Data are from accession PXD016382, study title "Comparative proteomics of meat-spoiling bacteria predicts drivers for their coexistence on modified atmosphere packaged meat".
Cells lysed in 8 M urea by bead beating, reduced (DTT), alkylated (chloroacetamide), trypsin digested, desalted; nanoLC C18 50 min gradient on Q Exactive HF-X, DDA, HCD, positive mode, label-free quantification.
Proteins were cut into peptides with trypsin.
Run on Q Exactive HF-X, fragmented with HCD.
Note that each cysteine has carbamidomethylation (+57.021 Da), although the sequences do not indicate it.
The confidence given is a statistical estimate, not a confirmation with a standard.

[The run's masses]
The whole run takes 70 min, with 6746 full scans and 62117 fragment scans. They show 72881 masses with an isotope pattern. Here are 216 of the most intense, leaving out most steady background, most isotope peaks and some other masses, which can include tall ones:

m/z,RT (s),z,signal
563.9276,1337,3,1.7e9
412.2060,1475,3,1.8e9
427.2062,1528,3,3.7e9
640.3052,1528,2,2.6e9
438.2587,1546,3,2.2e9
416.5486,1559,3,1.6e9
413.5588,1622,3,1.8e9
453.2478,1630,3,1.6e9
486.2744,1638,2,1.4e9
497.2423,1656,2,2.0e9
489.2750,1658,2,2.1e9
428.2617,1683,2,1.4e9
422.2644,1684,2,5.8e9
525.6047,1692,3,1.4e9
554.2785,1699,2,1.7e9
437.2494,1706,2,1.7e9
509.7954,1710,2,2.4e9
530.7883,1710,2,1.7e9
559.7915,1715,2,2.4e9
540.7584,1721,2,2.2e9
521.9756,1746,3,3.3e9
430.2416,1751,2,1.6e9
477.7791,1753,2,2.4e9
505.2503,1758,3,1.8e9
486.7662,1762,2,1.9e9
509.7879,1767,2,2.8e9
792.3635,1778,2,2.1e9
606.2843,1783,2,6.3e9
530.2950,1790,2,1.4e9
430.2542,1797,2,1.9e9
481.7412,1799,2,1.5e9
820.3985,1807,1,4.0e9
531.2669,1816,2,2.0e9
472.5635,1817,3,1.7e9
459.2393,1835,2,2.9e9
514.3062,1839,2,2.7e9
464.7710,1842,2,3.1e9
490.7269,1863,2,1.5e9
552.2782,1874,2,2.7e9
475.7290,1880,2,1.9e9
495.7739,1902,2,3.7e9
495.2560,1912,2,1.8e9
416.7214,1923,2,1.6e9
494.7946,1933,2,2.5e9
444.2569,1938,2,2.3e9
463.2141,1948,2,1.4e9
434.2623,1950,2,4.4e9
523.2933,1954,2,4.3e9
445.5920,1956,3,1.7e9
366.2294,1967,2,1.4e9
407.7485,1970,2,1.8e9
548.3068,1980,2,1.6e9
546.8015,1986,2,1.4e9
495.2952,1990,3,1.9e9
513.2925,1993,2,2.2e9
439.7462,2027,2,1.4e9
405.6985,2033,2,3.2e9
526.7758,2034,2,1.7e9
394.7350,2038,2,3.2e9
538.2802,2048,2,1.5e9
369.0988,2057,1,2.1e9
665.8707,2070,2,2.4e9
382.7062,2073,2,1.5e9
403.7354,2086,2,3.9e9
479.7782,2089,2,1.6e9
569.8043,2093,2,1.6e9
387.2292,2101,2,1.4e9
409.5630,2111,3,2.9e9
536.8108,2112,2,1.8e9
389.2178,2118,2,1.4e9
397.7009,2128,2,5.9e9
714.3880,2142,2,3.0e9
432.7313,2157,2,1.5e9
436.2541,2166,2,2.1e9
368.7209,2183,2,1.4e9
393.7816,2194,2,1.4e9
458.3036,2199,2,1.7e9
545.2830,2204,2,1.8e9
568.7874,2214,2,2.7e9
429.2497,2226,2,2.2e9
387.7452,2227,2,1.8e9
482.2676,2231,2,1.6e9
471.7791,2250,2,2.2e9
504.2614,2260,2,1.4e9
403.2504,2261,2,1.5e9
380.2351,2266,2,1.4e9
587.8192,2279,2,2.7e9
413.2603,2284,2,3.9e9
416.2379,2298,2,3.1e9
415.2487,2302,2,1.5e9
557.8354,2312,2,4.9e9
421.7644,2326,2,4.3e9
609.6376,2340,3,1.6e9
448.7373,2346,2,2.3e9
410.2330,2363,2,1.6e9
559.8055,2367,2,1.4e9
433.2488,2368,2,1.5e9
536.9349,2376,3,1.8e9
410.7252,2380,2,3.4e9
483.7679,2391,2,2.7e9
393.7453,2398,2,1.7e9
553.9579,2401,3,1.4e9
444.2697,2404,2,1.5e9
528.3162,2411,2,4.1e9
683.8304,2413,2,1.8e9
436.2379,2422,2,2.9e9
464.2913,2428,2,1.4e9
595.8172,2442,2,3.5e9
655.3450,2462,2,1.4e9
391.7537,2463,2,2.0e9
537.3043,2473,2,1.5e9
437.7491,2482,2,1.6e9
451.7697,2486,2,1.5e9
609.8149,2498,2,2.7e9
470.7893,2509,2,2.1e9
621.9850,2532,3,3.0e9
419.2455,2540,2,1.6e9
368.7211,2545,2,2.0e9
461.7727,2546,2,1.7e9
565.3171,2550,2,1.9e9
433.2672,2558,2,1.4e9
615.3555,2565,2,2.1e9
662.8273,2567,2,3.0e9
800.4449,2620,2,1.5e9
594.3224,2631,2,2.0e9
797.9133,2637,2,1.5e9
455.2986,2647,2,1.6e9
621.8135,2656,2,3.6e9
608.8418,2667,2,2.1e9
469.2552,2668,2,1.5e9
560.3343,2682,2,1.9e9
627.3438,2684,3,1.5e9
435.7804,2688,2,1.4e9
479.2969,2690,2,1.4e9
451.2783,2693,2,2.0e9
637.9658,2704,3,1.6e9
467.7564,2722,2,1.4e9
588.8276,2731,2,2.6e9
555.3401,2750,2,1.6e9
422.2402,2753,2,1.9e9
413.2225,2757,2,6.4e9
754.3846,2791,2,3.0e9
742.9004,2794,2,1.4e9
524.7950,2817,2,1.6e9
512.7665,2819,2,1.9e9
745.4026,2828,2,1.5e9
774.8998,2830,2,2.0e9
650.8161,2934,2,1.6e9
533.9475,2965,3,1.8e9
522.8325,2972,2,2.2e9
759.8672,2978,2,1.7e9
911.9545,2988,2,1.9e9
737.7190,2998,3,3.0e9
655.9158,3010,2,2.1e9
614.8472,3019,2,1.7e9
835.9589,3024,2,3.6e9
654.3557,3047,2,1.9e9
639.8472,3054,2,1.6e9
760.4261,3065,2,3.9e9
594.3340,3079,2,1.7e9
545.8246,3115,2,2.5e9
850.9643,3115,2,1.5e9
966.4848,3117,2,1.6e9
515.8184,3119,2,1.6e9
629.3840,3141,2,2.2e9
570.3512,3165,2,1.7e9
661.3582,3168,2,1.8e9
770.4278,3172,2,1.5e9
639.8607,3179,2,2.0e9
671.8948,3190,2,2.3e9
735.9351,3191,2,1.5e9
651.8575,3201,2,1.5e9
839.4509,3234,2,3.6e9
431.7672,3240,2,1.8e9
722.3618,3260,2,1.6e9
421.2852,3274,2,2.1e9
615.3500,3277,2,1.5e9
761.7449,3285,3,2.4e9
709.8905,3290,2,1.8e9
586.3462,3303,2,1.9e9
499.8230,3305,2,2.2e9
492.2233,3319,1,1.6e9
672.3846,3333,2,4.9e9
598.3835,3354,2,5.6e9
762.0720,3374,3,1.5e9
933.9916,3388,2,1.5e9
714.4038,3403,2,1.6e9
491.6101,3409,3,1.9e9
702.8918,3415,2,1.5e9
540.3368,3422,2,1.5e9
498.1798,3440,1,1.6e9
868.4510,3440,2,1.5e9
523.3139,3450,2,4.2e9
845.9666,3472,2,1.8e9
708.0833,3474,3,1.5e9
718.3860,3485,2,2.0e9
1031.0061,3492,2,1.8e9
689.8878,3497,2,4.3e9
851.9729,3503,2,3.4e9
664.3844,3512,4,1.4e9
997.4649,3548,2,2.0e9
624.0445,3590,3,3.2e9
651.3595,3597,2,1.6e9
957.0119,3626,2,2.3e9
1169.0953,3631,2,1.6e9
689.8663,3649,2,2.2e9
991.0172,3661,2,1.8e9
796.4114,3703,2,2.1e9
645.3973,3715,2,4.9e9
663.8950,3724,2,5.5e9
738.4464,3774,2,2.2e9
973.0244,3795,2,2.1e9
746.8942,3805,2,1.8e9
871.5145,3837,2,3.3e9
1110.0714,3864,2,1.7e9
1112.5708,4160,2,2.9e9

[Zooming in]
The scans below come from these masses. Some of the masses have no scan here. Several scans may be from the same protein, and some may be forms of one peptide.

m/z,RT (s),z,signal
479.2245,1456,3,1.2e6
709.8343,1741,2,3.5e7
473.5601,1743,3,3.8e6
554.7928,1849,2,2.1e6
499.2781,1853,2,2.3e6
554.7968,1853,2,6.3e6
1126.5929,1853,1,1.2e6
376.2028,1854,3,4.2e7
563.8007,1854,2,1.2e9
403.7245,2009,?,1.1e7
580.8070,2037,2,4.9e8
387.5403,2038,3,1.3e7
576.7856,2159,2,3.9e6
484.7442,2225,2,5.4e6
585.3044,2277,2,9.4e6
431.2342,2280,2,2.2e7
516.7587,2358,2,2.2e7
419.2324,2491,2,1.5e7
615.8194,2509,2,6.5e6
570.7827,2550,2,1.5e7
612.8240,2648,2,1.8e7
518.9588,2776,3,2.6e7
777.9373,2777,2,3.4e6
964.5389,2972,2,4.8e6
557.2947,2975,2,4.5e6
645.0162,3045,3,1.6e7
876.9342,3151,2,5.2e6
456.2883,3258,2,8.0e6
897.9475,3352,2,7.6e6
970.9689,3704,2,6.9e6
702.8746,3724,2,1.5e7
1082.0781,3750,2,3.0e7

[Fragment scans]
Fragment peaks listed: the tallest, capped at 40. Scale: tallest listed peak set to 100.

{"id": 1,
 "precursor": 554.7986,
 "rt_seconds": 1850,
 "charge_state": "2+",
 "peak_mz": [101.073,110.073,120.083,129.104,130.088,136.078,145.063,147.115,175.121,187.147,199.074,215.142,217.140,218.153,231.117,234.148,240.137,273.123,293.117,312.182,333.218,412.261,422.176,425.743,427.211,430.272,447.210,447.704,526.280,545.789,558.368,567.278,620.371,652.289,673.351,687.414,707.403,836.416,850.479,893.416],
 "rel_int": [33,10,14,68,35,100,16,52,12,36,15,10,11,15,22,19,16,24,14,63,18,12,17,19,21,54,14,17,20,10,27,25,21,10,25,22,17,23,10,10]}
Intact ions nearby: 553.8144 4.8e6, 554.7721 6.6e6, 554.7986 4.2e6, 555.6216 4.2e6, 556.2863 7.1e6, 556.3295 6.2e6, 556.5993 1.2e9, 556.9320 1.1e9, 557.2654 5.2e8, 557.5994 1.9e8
Marked peaks: 120.083 (imm(F)) | 129.104 (y1-H2O) | 130.088 (y1-NH3) | 136.078 (imm(Y)) | 147.115 (y1) | 231.117 (a2) | 293.117 (int(YE)) | 333.218 (y3) | 412.261 (y4-H2O) | 422.176 (b3) | 425.743 (y7++) | 430.272 (y4) | 545.789 (precursor-H2O++) | 558.368 (y5) | 687.414 (y6) | 850.479 (y7)
Candidate peptides: {"[Glu->pyro-Glu]-EFYEKPSVK": "75%"}
Protein: Small ribosomal subunit protein bS21 (rpsU, A0A2R8A0P5), if the peptide is right

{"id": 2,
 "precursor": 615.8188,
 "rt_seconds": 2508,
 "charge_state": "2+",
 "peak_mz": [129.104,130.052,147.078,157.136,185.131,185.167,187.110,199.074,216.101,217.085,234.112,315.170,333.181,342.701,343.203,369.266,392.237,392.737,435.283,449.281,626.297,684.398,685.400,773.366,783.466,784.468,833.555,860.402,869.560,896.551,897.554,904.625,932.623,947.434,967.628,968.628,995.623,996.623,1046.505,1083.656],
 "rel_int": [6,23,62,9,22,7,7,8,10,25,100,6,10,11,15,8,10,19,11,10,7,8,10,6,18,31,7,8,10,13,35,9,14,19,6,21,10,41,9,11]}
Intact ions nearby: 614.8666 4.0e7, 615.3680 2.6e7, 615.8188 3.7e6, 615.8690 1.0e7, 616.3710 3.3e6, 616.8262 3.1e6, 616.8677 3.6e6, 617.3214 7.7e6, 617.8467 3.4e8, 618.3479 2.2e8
Marked peaks: 157.136 (a2) | 185.131 (b2) | 626.297 (y5) | 773.366 (y6) | 860.402 (y7) | 947.434 (y8) | 1046.505 (y9)
Candidate peptides: {"IAVSSFSYNSR": "90%"}
Protein: Exonuclease (CKN69_08475, A0A7Z8CY13)
Further peaks fit a co-eluting peptide: VLRPAM[Oxidation]VIVSQ [z=2] - 147.078 (y1) | 234.112 (y2) | 333.181 (y3) | 369.266 (b3) | 684.398 (b6) | 783.466 (b7) | 896.551 (b8) | 995.623 (b9)

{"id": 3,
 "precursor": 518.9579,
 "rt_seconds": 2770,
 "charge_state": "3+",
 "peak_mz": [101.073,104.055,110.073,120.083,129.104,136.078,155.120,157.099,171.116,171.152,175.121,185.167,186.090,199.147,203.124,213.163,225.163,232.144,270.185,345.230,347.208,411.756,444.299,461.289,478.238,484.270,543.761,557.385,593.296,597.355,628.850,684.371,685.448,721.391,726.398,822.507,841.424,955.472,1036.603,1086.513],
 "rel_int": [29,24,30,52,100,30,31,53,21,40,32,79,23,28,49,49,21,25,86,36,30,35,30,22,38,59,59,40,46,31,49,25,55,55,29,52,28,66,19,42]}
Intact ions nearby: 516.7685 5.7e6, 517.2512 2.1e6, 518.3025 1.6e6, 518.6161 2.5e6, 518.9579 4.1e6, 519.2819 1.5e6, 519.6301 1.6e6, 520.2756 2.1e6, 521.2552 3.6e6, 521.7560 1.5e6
Marked peaks: 101.073 (imm(Q)) | 110.073 (imm(H)) | 136.078 (imm(Y)) | 171.116 (b2) | 175.121 (y1) | 232.144 (y2) | 345.230 (y3) | 411.756 (y7++) | 444.299 (y4) | 461.289 (y8++) | 557.385 (y5) | 628.850 (y11++) | 684.371 (y12-NH3++) | 685.448 (y6) | 721.391 (y13++) | 822.507 (y7) | 1036.603 (y9)
Candidate peptides: {"IGQGYDVHQLVLGR": "99%"}
Protein: 2-C-methyl-D-erythritol 2,4-cyclodiphosphate synthase (ispF, A0A2R7ZRC9)
Further peaks fit a co-eluting peptide: GVLVVMNDEIHTAR [z=3] - 157.099 (b2) | 270.185 (b3) | 347.208 (y3) | 484.270 (y4) | 597.355 (y5) | 726.398 (y6) | 841.424 (y7) | 955.472 (y8) | 1086.513 (y9)

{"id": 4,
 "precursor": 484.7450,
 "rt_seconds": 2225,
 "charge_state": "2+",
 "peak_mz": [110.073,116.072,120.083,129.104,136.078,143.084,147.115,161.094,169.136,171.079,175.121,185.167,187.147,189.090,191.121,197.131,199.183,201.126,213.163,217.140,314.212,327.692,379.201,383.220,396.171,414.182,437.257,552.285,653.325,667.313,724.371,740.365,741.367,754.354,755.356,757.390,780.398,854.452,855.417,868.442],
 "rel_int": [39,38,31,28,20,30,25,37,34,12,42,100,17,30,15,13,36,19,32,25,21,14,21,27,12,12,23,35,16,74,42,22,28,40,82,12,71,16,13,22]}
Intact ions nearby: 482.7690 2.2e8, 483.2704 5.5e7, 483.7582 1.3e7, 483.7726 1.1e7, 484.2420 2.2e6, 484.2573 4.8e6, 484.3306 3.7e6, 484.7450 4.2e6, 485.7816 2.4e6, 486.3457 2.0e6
Marked peaks: 136.078 (imm(Y)) | 161.094 (a2) | 171.079 (b2-H2O) | 175.121 (y1) | 189.090 (b2) | 437.257 (y3) | 552.285 (y4) | 667.313 (y5) | 780.398 (y6)
Candidate peptides: {"STLDDVYR": "99%"}
Protein: Exonuclease (CKN69_08475, A0A7Z8CY13)

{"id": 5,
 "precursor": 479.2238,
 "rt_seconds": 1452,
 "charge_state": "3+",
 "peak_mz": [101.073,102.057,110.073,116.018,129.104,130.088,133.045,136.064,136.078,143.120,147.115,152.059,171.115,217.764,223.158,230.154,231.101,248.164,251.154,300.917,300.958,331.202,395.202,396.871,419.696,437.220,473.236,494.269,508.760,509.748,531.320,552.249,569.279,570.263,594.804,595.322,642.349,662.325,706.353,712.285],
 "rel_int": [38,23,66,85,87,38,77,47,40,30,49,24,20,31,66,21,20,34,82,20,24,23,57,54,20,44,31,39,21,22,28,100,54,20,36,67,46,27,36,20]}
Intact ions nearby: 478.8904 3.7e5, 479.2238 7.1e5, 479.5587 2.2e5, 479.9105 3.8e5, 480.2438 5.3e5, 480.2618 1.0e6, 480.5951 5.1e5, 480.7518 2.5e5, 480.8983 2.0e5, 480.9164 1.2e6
Marked peaks: 101.073 (imm(Q)) | 110.073 (imm(H)) | 129.104 (y1-H2O) | 130.088 (y1-NH3) | 133.045 (imm(C(cam))) | 147.115 (y1) | 223.158 (a2) | 230.154 (y2-H2O) | 248.164 (y2) | 251.154 (b2) | 331.202 (y3-CH4SO) | 395.202 (y3) | 437.220 (b4) | 494.269 (y4) | 531.320 (y5-CH4SO) | 552.249 (b5) | 595.322 (y5) | 706.353 (y6-NH3) | 712.285 (b6)
Candidate peptides: {"HIADDCQTVM[Oxidation]TK picked at isotope +1": "99%"}
Protein: 2-C-methyl-D-erythritol 2,4-cyclodiphosphate synthase (ispF, A0A2R7ZRC9)

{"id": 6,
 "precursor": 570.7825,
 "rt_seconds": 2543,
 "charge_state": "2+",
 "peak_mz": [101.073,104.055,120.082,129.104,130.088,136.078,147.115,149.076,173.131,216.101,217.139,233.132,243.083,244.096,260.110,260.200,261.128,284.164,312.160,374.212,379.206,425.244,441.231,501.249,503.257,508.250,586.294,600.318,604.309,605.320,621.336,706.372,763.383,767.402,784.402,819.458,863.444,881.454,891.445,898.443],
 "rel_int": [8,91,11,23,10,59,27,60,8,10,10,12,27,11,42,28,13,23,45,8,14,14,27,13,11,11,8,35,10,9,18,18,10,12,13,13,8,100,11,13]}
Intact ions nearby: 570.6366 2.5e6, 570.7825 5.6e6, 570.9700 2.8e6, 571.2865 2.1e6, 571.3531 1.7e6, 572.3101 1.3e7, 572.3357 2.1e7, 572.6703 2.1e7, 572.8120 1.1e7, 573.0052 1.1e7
Marked peaks: 101.073 (imm(Q)) | 104.055 (imm(M)) | 129.104 (y1-H2O) | 130.088 (y1-NH3) | 136.078 (imm(Y)) | 147.115 (y1) | 243.083 (b2-NH3) | 260.110 (b2) | 261.128 (y2-NH3) | 374.212 (int(PYL)) | 379.206 (y3) | 441.231 (y7++) | 503.257 (int(PYLE)) | 508.250 (y4) | 604.309 (y5-NH3) | 621.336 (y5) | 784.402 (y6) | 863.444 (y7-H2O) | 881.454 (y7)
Candidate peptides: {"MQPYLETMK": "99%"}
Protein: 2-C-methyl-D-erythritol 2,4-cyclodiphosphate synthase (ispF, A0A2R7ZRC9)
Further peaks fit a co-eluting peptide: RASEGVYQITLDTEK [z=3] - 501.249 (b5) | 600.318 (b6) | 605.320 (y5) | 706.372 (y6) | 763.383 (b7) | 819.458 (y7) | 891.445 (b8)

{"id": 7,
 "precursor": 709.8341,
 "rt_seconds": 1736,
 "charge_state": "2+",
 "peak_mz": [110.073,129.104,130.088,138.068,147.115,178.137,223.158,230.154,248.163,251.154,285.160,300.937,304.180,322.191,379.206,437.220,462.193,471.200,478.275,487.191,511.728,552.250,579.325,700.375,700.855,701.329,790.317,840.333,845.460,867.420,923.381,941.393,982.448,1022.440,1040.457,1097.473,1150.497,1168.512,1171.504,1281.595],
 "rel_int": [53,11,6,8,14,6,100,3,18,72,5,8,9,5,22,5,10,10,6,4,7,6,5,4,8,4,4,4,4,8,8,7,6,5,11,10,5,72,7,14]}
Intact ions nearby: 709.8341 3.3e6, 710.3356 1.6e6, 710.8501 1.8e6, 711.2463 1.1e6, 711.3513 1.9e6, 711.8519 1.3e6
Marked peaks: 110.073 (imm(H)) | 129.104 (y1-H2O) | 130.088 (y1-NH3) | 147.115 (y1) | 223.158 (a2) | 230.154 (y2-H2O) | 248.163 (y2) | 251.154 (b2) | 304.180 (b3-H2O) | 322.191 (b3) | 379.206 (y3) | 437.220 (b4) | 462.193 (b8-H2O++) | 471.200 (b8++) | 478.275 (y4) | 511.728 (b9-H2O++) | 552.250 (b5) | 579.325 (y5) | 840.333 (b7) | 867.420 (y7) | 923.381 (b8-H2O) | 941.393 (b8) | 982.448 (y8) | 1022.440 (b9-H2O) | 1040.457 (b9) | 1097.473 (y9) | 1150.497 (y10-H2O) | 1168.512 (y10) | 1171.504 (b10) | 1281.595 (y11)
Candidate peptides: {"HIADDCQTVMTK": "99%"}
Protein: 2-C-methyl-D-erythritol 2,4-cyclodiphosphate synthase (ispF, A0A2R7ZRC9)

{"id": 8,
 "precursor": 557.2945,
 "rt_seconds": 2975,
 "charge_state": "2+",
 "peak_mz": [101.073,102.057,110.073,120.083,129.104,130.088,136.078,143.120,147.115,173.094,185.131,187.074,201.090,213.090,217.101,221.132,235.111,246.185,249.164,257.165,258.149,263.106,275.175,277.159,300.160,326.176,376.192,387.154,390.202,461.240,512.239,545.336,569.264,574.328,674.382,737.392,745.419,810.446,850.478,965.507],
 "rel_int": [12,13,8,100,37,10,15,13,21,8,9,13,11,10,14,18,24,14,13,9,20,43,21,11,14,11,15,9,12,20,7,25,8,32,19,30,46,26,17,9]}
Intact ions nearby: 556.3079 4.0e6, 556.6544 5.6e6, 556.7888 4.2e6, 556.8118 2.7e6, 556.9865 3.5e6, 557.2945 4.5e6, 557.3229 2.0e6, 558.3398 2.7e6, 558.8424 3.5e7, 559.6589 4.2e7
Marked peaks: 101.073 (imm(Q)) | 120.083 (imm(F)) | 129.104 (y1-H2O) | 130.088 (y1-NH3) | 136.078 (imm(Y)) | 147.115 (y1) | 185.131 (int(LA)) | 187.074 (int(AD)) | 235.111 (a2) | 249.164 (int(LY-CO)) | 257.165 (y2-H2O) | 258.149 (y2-NH3) | 263.106 (b2) | 275.175 (y2) | 277.159 (int(LY)) | 300.160 (int(LAD)) | 376.192 (b3) | 390.202 (y3) | 461.240 (y4) | 574.328 (y5) | 737.392 (y6) | 850.478 (y7) | 965.507 (y8)
Candidate peptides: {"FDLYLADQK picked at isotope +1": "99%"}
Protein: YxjI (MX635_01280, A0AAW8R5K4)

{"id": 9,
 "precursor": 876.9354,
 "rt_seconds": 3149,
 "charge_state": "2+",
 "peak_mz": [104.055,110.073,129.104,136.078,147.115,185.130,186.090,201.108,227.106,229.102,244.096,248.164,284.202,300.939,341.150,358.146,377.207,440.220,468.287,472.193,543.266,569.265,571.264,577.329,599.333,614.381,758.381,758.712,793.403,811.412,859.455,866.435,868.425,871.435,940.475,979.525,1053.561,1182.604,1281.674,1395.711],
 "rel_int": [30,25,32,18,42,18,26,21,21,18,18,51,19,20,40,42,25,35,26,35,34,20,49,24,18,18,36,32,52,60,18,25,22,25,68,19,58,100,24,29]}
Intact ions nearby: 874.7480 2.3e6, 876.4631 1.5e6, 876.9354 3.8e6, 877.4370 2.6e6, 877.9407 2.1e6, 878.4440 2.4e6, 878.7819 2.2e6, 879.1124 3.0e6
Marked peaks: 104.055 (imm(M)) | 129.104 (y1-H2O) | 147.115 (y1) | 201.108 (a2) | 227.106 (int(PE)) | 229.102 (b2) | 244.096 (int(EN)) | 248.164 (y2) | 341.150 (int(PEN)) | 358.146 (b3) | 377.207 (y3) | 440.220 (int(PENV)) | 472.193 (b4) | 543.266 (a5) | 569.265 (int(PENVE)) | 571.264 (b5) | 577.329 (y5) | 793.403 (y7) | 811.412 (y14++) | 868.425 (precursor-NH3++) | 940.475 (y8) | 1053.561 (y9) | 1182.604 (y10) | 1281.674 (y11) | 1395.711 (y12)
Candidate peptides: {"MPENVELFSETVETK": "99%"}
Protein: Exonuclease (CKN69_08475, A0A7Z8CY13)

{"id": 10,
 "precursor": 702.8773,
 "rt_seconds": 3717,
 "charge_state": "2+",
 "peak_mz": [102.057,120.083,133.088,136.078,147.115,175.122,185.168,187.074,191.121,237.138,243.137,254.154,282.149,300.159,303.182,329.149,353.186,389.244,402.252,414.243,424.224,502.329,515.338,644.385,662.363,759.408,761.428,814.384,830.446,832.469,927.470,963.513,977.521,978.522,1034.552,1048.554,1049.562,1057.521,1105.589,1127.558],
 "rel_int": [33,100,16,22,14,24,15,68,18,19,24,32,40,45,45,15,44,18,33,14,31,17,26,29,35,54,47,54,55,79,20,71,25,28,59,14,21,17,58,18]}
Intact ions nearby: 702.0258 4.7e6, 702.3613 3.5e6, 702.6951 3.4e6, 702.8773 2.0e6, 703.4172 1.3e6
Marked peaks: 102.057 (a1) | 147.115 (y1) | 187.074 (b2) | 243.137 (int(LE)) | 282.149 (b3-H2O) | 300.159 (b3) | 353.186 (b4-H2O) | 389.244 (y3) | 424.224 (b5-H2O) | 502.329 (y4) | 662.363 (y5) | 761.428 (y6) | 832.469 (y7) | 963.513 (y8) | 1034.552 (y9) | 1105.589 (y10)
Candidate peptides: {"EGIAAMAVCLLEK": "99%"}
Protein: 2-C-methyl-D-erythritol 2,4-cyclodiphosphate synthase (ispF, A0A2R7ZRC9)

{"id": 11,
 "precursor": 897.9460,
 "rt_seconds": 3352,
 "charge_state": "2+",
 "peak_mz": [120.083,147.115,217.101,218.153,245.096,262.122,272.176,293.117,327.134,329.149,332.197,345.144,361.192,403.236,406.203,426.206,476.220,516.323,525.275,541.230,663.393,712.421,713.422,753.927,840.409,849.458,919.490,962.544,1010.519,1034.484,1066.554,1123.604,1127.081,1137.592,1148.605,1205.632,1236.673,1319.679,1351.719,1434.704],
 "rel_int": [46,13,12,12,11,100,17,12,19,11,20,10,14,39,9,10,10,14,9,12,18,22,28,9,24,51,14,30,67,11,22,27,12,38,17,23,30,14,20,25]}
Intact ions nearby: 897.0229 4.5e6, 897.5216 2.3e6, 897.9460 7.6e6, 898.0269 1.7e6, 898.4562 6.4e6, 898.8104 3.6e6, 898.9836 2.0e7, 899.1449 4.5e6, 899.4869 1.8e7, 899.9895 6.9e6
Marked peaks: 120.083 (imm(F)) | 147.115 (y1) | 218.153 (y2) | 245.096 (b2-NH3) | 262.122 (b2) | 329.149 (int(NVD)) | 332.197 (y3) | 361.192 (b3) | 403.236 (y4) | 476.220 (b4) | 516.323 (y5) | 663.393 (y6) | 849.458 (y8) | 962.544 (y9) | 1148.605 (y11) | 1205.632 (y12) | 1319.679 (y13) | 1434.704 (y14)
Candidate peptides: {"FNVDNGGEIGEFIANAK": "99%"}
Protein: Uncharacterized protein (MX635_06240, A0AAW8RCN1)
Further peaks fit a co-eluting peptide: ENTVDLLGINYYQPR [z=2] - 272.176 (y2) | 345.144 (b3) | 840.409 (y6) | 1010.519 (y8) | 1123.604 (y9) | 1351.719 (y11)

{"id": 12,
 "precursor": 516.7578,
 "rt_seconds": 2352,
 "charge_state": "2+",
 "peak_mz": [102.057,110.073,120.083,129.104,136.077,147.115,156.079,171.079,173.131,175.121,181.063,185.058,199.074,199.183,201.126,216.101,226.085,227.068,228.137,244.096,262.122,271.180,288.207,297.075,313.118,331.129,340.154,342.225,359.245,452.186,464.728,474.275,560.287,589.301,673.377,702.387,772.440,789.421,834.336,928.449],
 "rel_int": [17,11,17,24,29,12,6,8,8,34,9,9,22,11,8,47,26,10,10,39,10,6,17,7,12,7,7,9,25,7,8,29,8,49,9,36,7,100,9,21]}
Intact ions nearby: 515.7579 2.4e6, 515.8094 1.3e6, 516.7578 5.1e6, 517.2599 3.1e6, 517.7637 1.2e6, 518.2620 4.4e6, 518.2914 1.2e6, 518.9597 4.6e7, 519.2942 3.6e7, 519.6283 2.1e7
Marked peaks: 102.057 (imm(E)) | 173.131 (int(SL-CO)) | 175.121 (y1) | 201.126 (int(SL)) | 216.101 (a2) | 226.085 (b2-H2O) | 227.068 (b2-NH3) | 244.096 (b2) | 271.180 (y2-NH3) | 288.207 (y2) | 313.118 (b3-H2O) | 331.129 (b3) | 359.245 (y3) | 474.275 (y4) | 589.301 (y5) | 702.387 (y6) | 789.421 (y7)
Candidate peptides: {"NESLDDALR": "99%"}
Protein: Small ribosomal subunit protein bS21 (rpsU, A0A2R8A0P5)

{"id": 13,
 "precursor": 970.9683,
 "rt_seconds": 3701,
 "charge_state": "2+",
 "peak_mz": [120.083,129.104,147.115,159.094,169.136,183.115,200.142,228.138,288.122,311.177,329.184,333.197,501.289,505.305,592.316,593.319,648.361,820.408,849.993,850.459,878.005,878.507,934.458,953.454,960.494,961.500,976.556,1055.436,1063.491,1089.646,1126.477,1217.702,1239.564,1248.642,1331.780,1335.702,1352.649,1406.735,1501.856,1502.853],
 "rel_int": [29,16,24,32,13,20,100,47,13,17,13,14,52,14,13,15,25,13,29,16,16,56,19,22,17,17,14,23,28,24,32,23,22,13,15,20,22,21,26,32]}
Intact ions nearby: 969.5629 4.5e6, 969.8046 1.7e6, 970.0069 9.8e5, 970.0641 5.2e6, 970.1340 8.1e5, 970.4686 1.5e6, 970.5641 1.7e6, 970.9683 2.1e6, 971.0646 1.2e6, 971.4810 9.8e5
Marked peaks: 120.083 (imm(F)) | 200.142 (a2) | 228.138 (b2) | 1055.436 (y9) | 1126.477 (y10) | 1239.564 (y11) | 1352.649 (y12)
Candidate peptides: {"QVDFVLLAGDIYDSDDR": "40%"}
Protein: Exonuclease (CKN69_08475, A0A7Z8CY13), if the peptide is right

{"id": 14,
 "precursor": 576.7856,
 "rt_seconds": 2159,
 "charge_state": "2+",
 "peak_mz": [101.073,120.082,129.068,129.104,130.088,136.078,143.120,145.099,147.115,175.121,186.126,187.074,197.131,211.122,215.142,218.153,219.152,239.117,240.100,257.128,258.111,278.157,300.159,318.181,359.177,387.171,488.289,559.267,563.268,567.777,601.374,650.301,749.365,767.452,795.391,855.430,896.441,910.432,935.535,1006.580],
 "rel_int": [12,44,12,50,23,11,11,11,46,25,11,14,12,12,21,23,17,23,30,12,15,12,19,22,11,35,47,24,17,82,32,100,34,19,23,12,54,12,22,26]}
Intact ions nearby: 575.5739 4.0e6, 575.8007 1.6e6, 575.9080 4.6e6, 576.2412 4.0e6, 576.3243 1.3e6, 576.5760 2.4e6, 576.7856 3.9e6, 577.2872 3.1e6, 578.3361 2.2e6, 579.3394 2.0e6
Marked peaks: 101.073 (a1) | 120.082 (imm(F)) | 175.121 (y1) | 239.117 (b2-H2O) | 240.100 (b2-NH3) | 257.128 (b2) | 258.111 (int(QE)) | 387.171 (b3-NH3) | 563.268 (y4) | 567.777 (precursor-H2O++) | 650.301 (y5) | 749.365 (y6) | 896.441 (y7)
Candidate peptides: {"QQFVSMQER": "99%"}
Protein: YxjI (MX635_01280, A0AAW8R5K4)

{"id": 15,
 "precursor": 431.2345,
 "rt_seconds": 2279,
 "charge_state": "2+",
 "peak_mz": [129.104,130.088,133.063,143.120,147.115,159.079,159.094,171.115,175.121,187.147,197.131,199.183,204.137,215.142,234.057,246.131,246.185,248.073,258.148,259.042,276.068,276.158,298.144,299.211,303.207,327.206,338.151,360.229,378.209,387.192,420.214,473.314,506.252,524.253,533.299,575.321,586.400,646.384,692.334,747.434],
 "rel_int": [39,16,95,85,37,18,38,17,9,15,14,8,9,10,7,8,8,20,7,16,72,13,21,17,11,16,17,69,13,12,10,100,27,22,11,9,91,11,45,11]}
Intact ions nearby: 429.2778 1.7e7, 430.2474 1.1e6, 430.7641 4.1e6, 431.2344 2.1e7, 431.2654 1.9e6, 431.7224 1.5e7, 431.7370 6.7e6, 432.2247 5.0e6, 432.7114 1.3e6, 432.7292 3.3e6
Marked peaks: 129.104 (y1-H2O) | 130.088 (y1-NH3) | 147.115 (y1) | 246.185 (y2) | 248.073 (a2) | 276.068 (b2) | 303.207 (y3) | 327.206 (int(IGGV)) | 360.229 (y4) | 473.314 (y5) | 586.400 (y6)
Candidate peptides: {"DCIIGGVK": "99%"}
Protein: 2-C-methyl-D-erythritol 2,4-cyclodiphosphate synthase (ispF, A0A2R7ZRC9)
Further peaks fit a co-eluting peptide: ITIISEGK [z=2] - 204.137 (y2) | 215.142 (b2) | 420.214 (y4) | 533.299 (y5) | 646.384 (y6) | 747.434 (y7)

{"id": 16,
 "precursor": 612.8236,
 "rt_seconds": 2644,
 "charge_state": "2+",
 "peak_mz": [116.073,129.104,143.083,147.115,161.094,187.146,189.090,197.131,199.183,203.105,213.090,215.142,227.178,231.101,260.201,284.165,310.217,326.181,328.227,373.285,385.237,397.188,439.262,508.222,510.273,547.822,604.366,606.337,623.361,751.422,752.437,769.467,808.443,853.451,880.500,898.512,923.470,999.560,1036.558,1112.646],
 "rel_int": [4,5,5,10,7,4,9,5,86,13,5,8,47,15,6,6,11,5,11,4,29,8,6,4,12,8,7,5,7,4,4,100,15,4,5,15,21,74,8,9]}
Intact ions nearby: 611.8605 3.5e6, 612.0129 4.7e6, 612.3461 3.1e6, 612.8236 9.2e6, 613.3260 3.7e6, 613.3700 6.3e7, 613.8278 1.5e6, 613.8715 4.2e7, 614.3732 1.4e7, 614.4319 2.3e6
Marked peaks: 161.094 (a2) | 189.090 (b2) | 284.165 (b3-H2O) | 510.273 (y9-NH3++) | 751.422 (y6) | 808.443 (y7) | 923.470 (y8) | 1036.558 (y9)
Candidate peptides: {"STLDGSQTFLR": "90%"}
Protein: Uncharacterized protein (MX635_06240, A0AAW8RCN1)
Further peaks fit a co-eluting peptide: ILTEPNNALIK [z=2] - 147.115 (y1) | 227.178 (b2) | 260.201 (y2) | 328.227 (b3) | 373.285 (y3) | 769.467 (y7) | 853.451 (b8) | 898.512 (y8) | 999.560 (y9) | 1112.646 (y10)

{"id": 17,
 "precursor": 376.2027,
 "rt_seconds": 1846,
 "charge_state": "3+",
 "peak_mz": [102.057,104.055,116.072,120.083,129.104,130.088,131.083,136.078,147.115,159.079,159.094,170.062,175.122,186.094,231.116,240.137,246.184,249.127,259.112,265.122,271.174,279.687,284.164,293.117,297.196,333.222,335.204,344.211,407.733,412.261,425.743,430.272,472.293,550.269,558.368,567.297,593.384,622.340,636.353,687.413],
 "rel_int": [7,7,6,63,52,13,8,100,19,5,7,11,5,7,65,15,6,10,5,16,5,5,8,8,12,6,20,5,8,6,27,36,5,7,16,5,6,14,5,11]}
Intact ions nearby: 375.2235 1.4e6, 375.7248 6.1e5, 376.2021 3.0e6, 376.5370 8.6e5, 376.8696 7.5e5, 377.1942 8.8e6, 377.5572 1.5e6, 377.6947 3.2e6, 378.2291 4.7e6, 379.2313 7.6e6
Marked peaks: 102.057 (a1) | 120.083 (imm(F)) | 129.104 (y1-H2O) | 130.088 (y1-NH3) | 136.078 (imm(Y)) | 147.115 (y1) | 246.184 (y2) | 249.127 (a2) | 259.112 (b2-H2O) | 265.122 (int(YE-CO)) | 271.174 (y5-NH3++) | 279.687 (y5++) | 284.164 (y7+++) | 293.117 (int(YE)) | 333.222 (y3) | 335.204 (y6-H2O++) | 344.211 (y6++) | 412.261 (y4-H2O) | 425.743 (y7++) | 430.272 (y4) | 558.368 (y5) | 687.413 (y6)
Candidate peptides: {"EFYEKPSVK": "99%"}
Protein: Small ribosomal subunit protein bS21 (rpsU, A0A2R8A0P5)

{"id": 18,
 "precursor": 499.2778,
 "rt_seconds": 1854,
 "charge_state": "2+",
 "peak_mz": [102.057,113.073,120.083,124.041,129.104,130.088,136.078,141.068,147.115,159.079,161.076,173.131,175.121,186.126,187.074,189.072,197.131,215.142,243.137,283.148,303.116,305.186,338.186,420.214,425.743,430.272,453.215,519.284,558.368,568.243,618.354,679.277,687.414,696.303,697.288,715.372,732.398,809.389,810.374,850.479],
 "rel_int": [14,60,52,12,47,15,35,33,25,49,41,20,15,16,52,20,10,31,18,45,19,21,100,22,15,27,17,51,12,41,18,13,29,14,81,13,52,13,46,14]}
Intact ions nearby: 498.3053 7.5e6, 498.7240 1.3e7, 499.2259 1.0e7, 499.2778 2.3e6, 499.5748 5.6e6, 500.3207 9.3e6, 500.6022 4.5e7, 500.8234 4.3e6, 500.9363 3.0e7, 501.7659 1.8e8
Against scan 17, the neutral mass is about 129.05 Da lighter. The two peak together, so the shorter may have broken off the longer in the ion source. Shared peaks include scan 17's y1, y4, y5, y6 and y7++.
Marked peaks: 102.057 (imm(E)) | 120.083 (imm(F)) | 129.104 (y1-H2O) | 130.088 (y1-NH3) | 136.078 (imm(Y)) | 147.115 (y1) | 283.148 (a2) | 425.743 (y7++) | 430.272 (y4) | 558.368 (y5) | 687.414 (y6) | 850.479 (y7)
Candidate peptides: {"FYEKPSVK": "95%"}
Protein: Small ribosomal subunit protein bS21 (rpsU, A0A2R8A0P5)

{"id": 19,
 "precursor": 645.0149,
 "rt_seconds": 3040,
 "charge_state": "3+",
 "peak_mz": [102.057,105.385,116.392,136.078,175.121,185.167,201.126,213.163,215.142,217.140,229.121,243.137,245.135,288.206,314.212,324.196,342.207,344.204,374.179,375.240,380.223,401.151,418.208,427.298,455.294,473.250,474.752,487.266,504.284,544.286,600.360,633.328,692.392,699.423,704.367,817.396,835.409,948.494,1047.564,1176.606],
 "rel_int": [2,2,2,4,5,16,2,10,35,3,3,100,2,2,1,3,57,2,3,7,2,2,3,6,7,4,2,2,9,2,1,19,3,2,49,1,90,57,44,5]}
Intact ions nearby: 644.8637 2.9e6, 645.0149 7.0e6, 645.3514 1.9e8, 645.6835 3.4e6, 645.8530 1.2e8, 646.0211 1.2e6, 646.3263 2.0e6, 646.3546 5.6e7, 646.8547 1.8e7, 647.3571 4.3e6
Marked peaks: 136.078 (imm(Y)) | 692.392 (y13++) | 699.423 (y6)
Candidate peptides: {"EGYSLGNIDATIVAERPK": "60%"}
Protein: 2-C-methyl-D-erythritol 2,4-cyclodiphosphate synthase (ispF, A0A2R7ZRC9), if the peptide is right

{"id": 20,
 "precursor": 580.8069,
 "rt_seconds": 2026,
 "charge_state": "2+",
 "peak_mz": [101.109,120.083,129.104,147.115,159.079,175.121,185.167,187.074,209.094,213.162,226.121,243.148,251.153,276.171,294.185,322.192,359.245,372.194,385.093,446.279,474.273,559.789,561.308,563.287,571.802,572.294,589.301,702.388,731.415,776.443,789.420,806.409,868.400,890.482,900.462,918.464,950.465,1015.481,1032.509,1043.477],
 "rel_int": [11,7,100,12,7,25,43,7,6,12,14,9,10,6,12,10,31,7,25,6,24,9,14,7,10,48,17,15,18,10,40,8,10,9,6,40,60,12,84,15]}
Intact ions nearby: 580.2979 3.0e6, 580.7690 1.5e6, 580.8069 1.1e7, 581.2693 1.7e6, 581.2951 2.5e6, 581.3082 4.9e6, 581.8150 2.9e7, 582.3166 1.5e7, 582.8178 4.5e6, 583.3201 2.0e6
Compared with scan 12, the neutral mass is about 128.10 Da heavier. Shared peaks include scan 12's y1, y3, y4, y5, y6 and y7. Moved by the same mass: scan 12's b2 to 372.194 (b3 here).
Marked peaks: 101.109 (a1) | 159.079 (int(DA-CO)) | 175.121 (y1) | 187.074 (int(DA)) | 226.121 (b2-NH3) | 243.148 (b2) | 359.245 (y3) | 372.194 (b3) | 474.273 (y4) | 571.802 (precursor-H2O++) | 572.294 (precursor-NH3++) | 589.301 (y5) | 702.388 (y6) | 789.420 (y7) | 900.462 (y8-H2O) | 918.464 (y8) | 1015.481 (y9-NH3) | 1032.509 (y9)
Candidate peptides: {"KNESLDDALR": "99%"}
Protein: Small ribosomal subunit protein bS21 (rpsU, A0A2R8A0P5)

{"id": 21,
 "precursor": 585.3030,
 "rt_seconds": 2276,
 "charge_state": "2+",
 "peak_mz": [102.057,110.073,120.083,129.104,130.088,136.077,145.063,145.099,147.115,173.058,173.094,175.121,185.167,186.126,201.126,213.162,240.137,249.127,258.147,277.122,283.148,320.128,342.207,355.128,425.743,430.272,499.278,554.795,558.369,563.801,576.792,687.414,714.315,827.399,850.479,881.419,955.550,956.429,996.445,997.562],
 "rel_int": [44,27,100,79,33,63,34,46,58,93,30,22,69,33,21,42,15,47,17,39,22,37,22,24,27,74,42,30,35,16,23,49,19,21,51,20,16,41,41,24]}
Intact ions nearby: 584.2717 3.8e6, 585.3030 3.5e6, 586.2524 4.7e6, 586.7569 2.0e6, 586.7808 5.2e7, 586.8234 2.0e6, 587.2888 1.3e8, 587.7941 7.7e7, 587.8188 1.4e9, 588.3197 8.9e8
Relative to scan 17, this peptide measures about 43.01 Da heavier. Recurring here: that scan's y1, y4, y5, y6 and y7++.
Marked peaks: 102.057 (imm(E)) | 120.083 (imm(F)) | 129.104 (y1-H2O) | 130.088 (y1-NH3) | 136.077 (imm(Y)) | 145.063 (a1) | 147.115 (y1) | 173.058 (b1) | 240.137 (int(EK-H2O)) | 258.147 (int(EK)) | 320.128 (b2) | 425.743 (y7++) | 430.272 (y4) | 499.278 (y8++) | 558.369 (y5) | 576.792 (precursor-NH3++) | 687.414 (y6) | 850.479 (y7)
Candidate peptides: {"[Carbamyl]-EFYEKPSVK": "90%"}
Protein: Small ribosomal subunit protein bS21 (rpsU, A0A2R8A0P5)

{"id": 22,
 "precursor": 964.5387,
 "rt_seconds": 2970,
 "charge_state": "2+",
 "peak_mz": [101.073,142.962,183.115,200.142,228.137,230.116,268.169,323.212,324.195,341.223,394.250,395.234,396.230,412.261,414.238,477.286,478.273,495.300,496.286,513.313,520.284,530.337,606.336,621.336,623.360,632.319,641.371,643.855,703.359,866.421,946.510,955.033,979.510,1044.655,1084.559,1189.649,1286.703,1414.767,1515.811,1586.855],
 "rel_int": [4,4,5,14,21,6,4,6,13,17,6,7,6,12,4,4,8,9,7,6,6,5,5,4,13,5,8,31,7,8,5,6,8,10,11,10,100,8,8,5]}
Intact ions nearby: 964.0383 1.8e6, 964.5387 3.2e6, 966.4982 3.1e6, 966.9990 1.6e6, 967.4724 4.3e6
Marked peaks: 101.073 (a1) | 200.142 (a2) | 228.137 (b2) | 230.116 (int(TQ)) | 323.212 (b3-H2O) | 324.195 (b3-NH3) | 341.223 (b3) | 394.250 (b4-H2O) | 395.234 (b4-NH3) | 412.261 (b4) | 414.238 (int(LATQ)) | 495.300 (b5-H2O) | 496.286 (b5-NH3) | 513.313 (b5) | 623.360 (b6-H2O) | 632.319 (y6) | 641.371 (b6) | 643.855 (y12++) | 703.359 (y7) | 866.421 (y8) | 955.033 (precursor-H2O++) | 979.510 (y9) | 1189.649 (y11) | 1286.703 (y12) | 1414.767 (y13) | 1515.811 (y14) | 1586.855 (y15)
Candidate peptides: {"QVLATQPPILYAGNTQGR picked at isotope +1": "99%"}
Protein: Exonuclease (CKN69_08475, A0A7Z8CY13)

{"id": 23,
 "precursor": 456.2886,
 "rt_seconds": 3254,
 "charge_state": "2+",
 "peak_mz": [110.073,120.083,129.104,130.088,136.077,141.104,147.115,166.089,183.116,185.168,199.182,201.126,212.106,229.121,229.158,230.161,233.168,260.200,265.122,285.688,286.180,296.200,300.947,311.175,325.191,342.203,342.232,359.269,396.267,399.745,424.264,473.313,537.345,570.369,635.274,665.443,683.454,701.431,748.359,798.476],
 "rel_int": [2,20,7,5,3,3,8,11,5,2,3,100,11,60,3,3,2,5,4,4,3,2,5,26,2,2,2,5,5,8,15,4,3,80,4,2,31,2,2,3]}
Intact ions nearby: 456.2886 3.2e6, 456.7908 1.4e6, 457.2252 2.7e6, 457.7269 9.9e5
Marked peaks: 129.104 (y1-H2O) | 130.088 (y1-NH3) | 147.115 (y1) | 201.126 (a2) | 212.106 (int(PN)) | 229.121 (b2) | 260.200 (y2) | 285.688 (y5++) | 311.175 (int(PNV)) | 325.191 (int(LPN)) | 342.203 (b3) | 342.232 (y6++) | 359.269 (y3) | 424.264 (int(LPNV)) | 473.313 (y4) | 570.369 (y5) | 683.454 (y6)
Candidate peptides: {"DLLPNVLK": "99%"}
Protein: Exonuclease (CKN69_08475, A0A7Z8CY13)

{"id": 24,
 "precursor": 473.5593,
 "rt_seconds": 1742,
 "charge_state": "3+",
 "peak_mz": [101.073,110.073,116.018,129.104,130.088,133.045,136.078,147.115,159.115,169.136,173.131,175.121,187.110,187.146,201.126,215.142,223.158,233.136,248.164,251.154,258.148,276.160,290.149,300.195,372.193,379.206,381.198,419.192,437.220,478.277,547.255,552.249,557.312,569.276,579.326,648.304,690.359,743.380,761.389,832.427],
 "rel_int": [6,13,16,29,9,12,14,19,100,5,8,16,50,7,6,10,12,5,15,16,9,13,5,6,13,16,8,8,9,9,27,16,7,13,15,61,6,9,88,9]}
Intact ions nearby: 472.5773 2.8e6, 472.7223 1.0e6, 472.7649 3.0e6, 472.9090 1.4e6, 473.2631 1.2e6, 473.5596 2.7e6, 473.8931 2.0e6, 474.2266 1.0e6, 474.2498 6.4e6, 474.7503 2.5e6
Same neutral mass as scan 7, in a different charge state and at about the same time. Recurring here: scan 7's b2, b4, b5, y1, y2, y3, y4 and y5.
Marked peaks: 101.073 (imm(Q)) | 110.073 (imm(H)) | 129.104 (y1-H2O) | 130.088 (y1-NH3) | 133.045 (imm(C(cam))) | 147.115 (y1) | 223.158 (a2) | 248.164 (y2) | 251.154 (b2) | 379.206 (y3) | 437.220 (b4) | 478.277 (y4) | 552.249 (b5) | 579.326 (y5) | 690.359 (y6-NH3)
Candidate peptides: {"HIADDCQTVMTK": "99%"}
Protein: 2-C-methyl-D-erythritol 2,4-cyclodiphosphate synthase (ispF, A0A2R7ZRC9)

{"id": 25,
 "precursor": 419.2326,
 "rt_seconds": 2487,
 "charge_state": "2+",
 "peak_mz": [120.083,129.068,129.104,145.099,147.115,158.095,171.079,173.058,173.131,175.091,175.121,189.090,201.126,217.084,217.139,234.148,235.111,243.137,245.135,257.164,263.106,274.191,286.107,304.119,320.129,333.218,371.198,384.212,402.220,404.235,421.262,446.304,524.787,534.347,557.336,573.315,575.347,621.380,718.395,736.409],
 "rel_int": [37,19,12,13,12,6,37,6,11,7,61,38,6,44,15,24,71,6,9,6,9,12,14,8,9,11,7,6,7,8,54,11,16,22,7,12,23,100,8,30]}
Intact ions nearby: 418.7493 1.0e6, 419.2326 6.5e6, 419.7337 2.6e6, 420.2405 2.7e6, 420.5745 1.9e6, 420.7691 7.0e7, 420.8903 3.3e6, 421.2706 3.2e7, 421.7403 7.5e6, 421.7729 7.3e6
Marked peaks: 120.083 (imm(F)) | 158.095 (y1-NH3) | 173.131 (int(SL-CO)) | 175.121 (y1) | 189.090 (a2) | 201.126 (int(SL)) | 217.084 (b2) | 257.164 (y2-NH3) | 274.191 (y2) | 286.107 (b3-H2O) | 304.119 (b3) | 404.235 (y3-NH3) | 421.262 (y3) | 534.347 (y4) | 621.380 (y5) | 718.395 (y6-H2O) | 736.409 (y6)
Candidate peptides: {"TDSLFVR": "99%"}
Protein: Uncharacterized protein (MX635_06240, A0AAW8RCN1)

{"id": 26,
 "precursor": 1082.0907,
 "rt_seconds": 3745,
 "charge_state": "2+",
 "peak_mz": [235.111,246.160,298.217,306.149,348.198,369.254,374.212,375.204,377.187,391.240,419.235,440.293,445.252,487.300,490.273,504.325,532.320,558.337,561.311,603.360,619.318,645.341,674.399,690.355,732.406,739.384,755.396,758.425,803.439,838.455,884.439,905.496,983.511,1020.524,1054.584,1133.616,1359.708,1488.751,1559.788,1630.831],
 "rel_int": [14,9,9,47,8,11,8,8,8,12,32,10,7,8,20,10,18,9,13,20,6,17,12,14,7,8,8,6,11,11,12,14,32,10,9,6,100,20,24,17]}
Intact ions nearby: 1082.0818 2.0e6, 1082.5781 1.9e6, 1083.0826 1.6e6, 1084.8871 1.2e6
Marked peaks: 561.311 (y10-NH3++)
Candidate peptides: {"IYQSTFTALTNLVNHAIEK": "60%"}
Protein: Exonuclease (CKN69_08475, A0A7Z8CY13), if the peptide is right

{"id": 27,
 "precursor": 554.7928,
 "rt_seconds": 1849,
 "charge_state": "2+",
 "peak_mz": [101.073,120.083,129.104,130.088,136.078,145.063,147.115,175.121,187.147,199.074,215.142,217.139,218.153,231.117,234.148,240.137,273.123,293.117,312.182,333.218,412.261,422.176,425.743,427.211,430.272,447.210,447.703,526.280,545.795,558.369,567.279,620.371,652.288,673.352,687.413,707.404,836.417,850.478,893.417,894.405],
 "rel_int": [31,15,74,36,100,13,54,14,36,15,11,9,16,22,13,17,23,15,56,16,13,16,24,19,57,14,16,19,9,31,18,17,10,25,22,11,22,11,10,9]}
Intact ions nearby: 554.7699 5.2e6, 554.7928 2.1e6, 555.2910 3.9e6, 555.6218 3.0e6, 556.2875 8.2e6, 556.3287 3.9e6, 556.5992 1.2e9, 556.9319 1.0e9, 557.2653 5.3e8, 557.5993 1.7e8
Compared with scan 17, this peptide measures about 18.02 Da lighter. The peaks in common include scan 17's y1, y3, y4, y5, y6 and y7++.
Marked peaks: 120.083 (imm(F)) | 129.104 (y1-H2O) | 130.088 (y1-NH3) | 136.078 (imm(Y)) | 147.115 (y1) | 231.117 (a2) | 293.117 (int(YE)) | 333.218 (y3) | 412.261 (y4-H2O) | 422.176 (b3) | 425.743 (y7++) | 430.272 (y4) | 545.795 (precursor-H2O++) | 558.369 (y5) | 687.413 (y6) | 850.478 (y7)
Candidate peptides: {"[Glu->pyro-Glu]-EFYEKPSVK": "75%"}
Protein: Small ribosomal subunit protein bS21 (rpsU, A0A2R8A0P5), if the peptide is right

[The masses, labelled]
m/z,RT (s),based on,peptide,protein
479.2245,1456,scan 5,HIADDCQTVM[Oxidation]TK picked at isotope +1,ispF
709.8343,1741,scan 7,HIADDCQTVMTK,ispF
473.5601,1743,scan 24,HIADDCQTVMTK,ispF
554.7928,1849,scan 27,[Glu->pyro-Glu]-EFYEKPSVK (uncertain),"rpsU, if the peptide is right"
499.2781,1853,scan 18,FYEKPSVK,rpsU
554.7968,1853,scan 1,[Glu->pyro-Glu]-EFYEKPSVK (uncertain),"rpsU, if the peptide is right"
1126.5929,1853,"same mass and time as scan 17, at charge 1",EFYEKPSVK,rpsU
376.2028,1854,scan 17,EFYEKPSVK,rpsU
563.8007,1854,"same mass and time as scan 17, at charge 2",EFYEKPSVK,rpsU
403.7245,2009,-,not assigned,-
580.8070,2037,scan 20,KNESLDDALR,rpsU
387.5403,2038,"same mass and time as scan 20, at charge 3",KNESLDDALR,rpsU
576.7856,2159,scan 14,QQFVSMQER,YxjI (A0AAW8R5K4)
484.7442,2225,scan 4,STLDDVYR,Exonuclease (A0A7Z8CY13)
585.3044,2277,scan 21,[Carbamyl]-EFYEKPSVK,rpsU
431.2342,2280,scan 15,DCIIGGVK,ispF
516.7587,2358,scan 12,NESLDDALR,rpsU
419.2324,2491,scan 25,TDSLFVR,Uncharacterized protein (A0AAW8RCN1)
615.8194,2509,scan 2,IAVSSFSYNSR,Exonuclease (A0A7Z8CY13)
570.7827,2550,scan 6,MQPYLETMK,ispF
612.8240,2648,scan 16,STLDGSQTFLR,Uncharacterized protein (A0AAW8RCN1)
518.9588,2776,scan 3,IGQGYDVHQLVLGR,ispF
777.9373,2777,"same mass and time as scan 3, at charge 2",IGQGYDVHQLVLGR,ispF
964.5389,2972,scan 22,QVLATQPPILYAGNTQGR picked at isotope +1,Exonuclease (A0A7Z8CY13)
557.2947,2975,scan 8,FDLYLADQK picked at isotope +1,YxjI (A0AAW8R5K4)
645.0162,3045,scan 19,EGYSLGNIDATIVAERPK (uncertain),"ispF, if the peptide is right"
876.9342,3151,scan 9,MPENVELFSETVETK,Exonuclease (A0A7Z8CY13)
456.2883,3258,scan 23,DLLPNVLK,Exonuclease (A0A7Z8CY13)
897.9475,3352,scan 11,FNVDNGGEIGEFIANAK,Uncharacterized protein (A0AAW8RCN1)
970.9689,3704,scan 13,QVDFVLLAGDIYDSDDR (only a guess),"Exonuclease (A0A7Z8CY13), if the peptide is right"
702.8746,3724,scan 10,EGIAAMAVCLLEK,ispF
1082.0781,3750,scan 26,IYQSTFTALTNLVNHAIEK (uncertain),"Exonuclease (A0A7Z8CY13), if the peptide is right"

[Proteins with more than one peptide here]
- Scans 2, 4, 9, 22 and 23: 5 peptides of Exonuclease (CKN69_08475, A0A7Z8CY13). These scans cover residues 106-120, 130-140, 203-220, 263-270 and 297-304 of its 413 residues. Scans 13 and 26 may belong here too.
- Scans 3, 5, 6, 7, 10, 15 and 24: 5 peptides of 2-C-methyl-D-erythritol 2,4-cyclodiphosphate synthase (ispF, A0A2R7ZRC9). These scans cover residues 4-25, 106-114, 116-127 and 145-157 of its 159 residues. Scan 19 may belong here too.
- Scans 8 and 14: 2 peptides of YxjI (MX635_01280, A0AAW8R5K4). These scans cover residues 8-16 and 65-73 of its 171 residues.
- Scans 11, 16 and 25: 3 peptides of Uncharacterized protein (MX635_06240, A0AAW8RCN1). These scans cover residues 73-83 and 110-133 of its 160 residues.
- Scans 12, 17, 18, 20 and 21: 4 peptides of Small ribosomal subunit protein bS21 (rpsU, A0A2R8A0P5). These scans cover residues 8-17 and 36-44 of its 57 residues. Scans 1 and 27 may belong here too.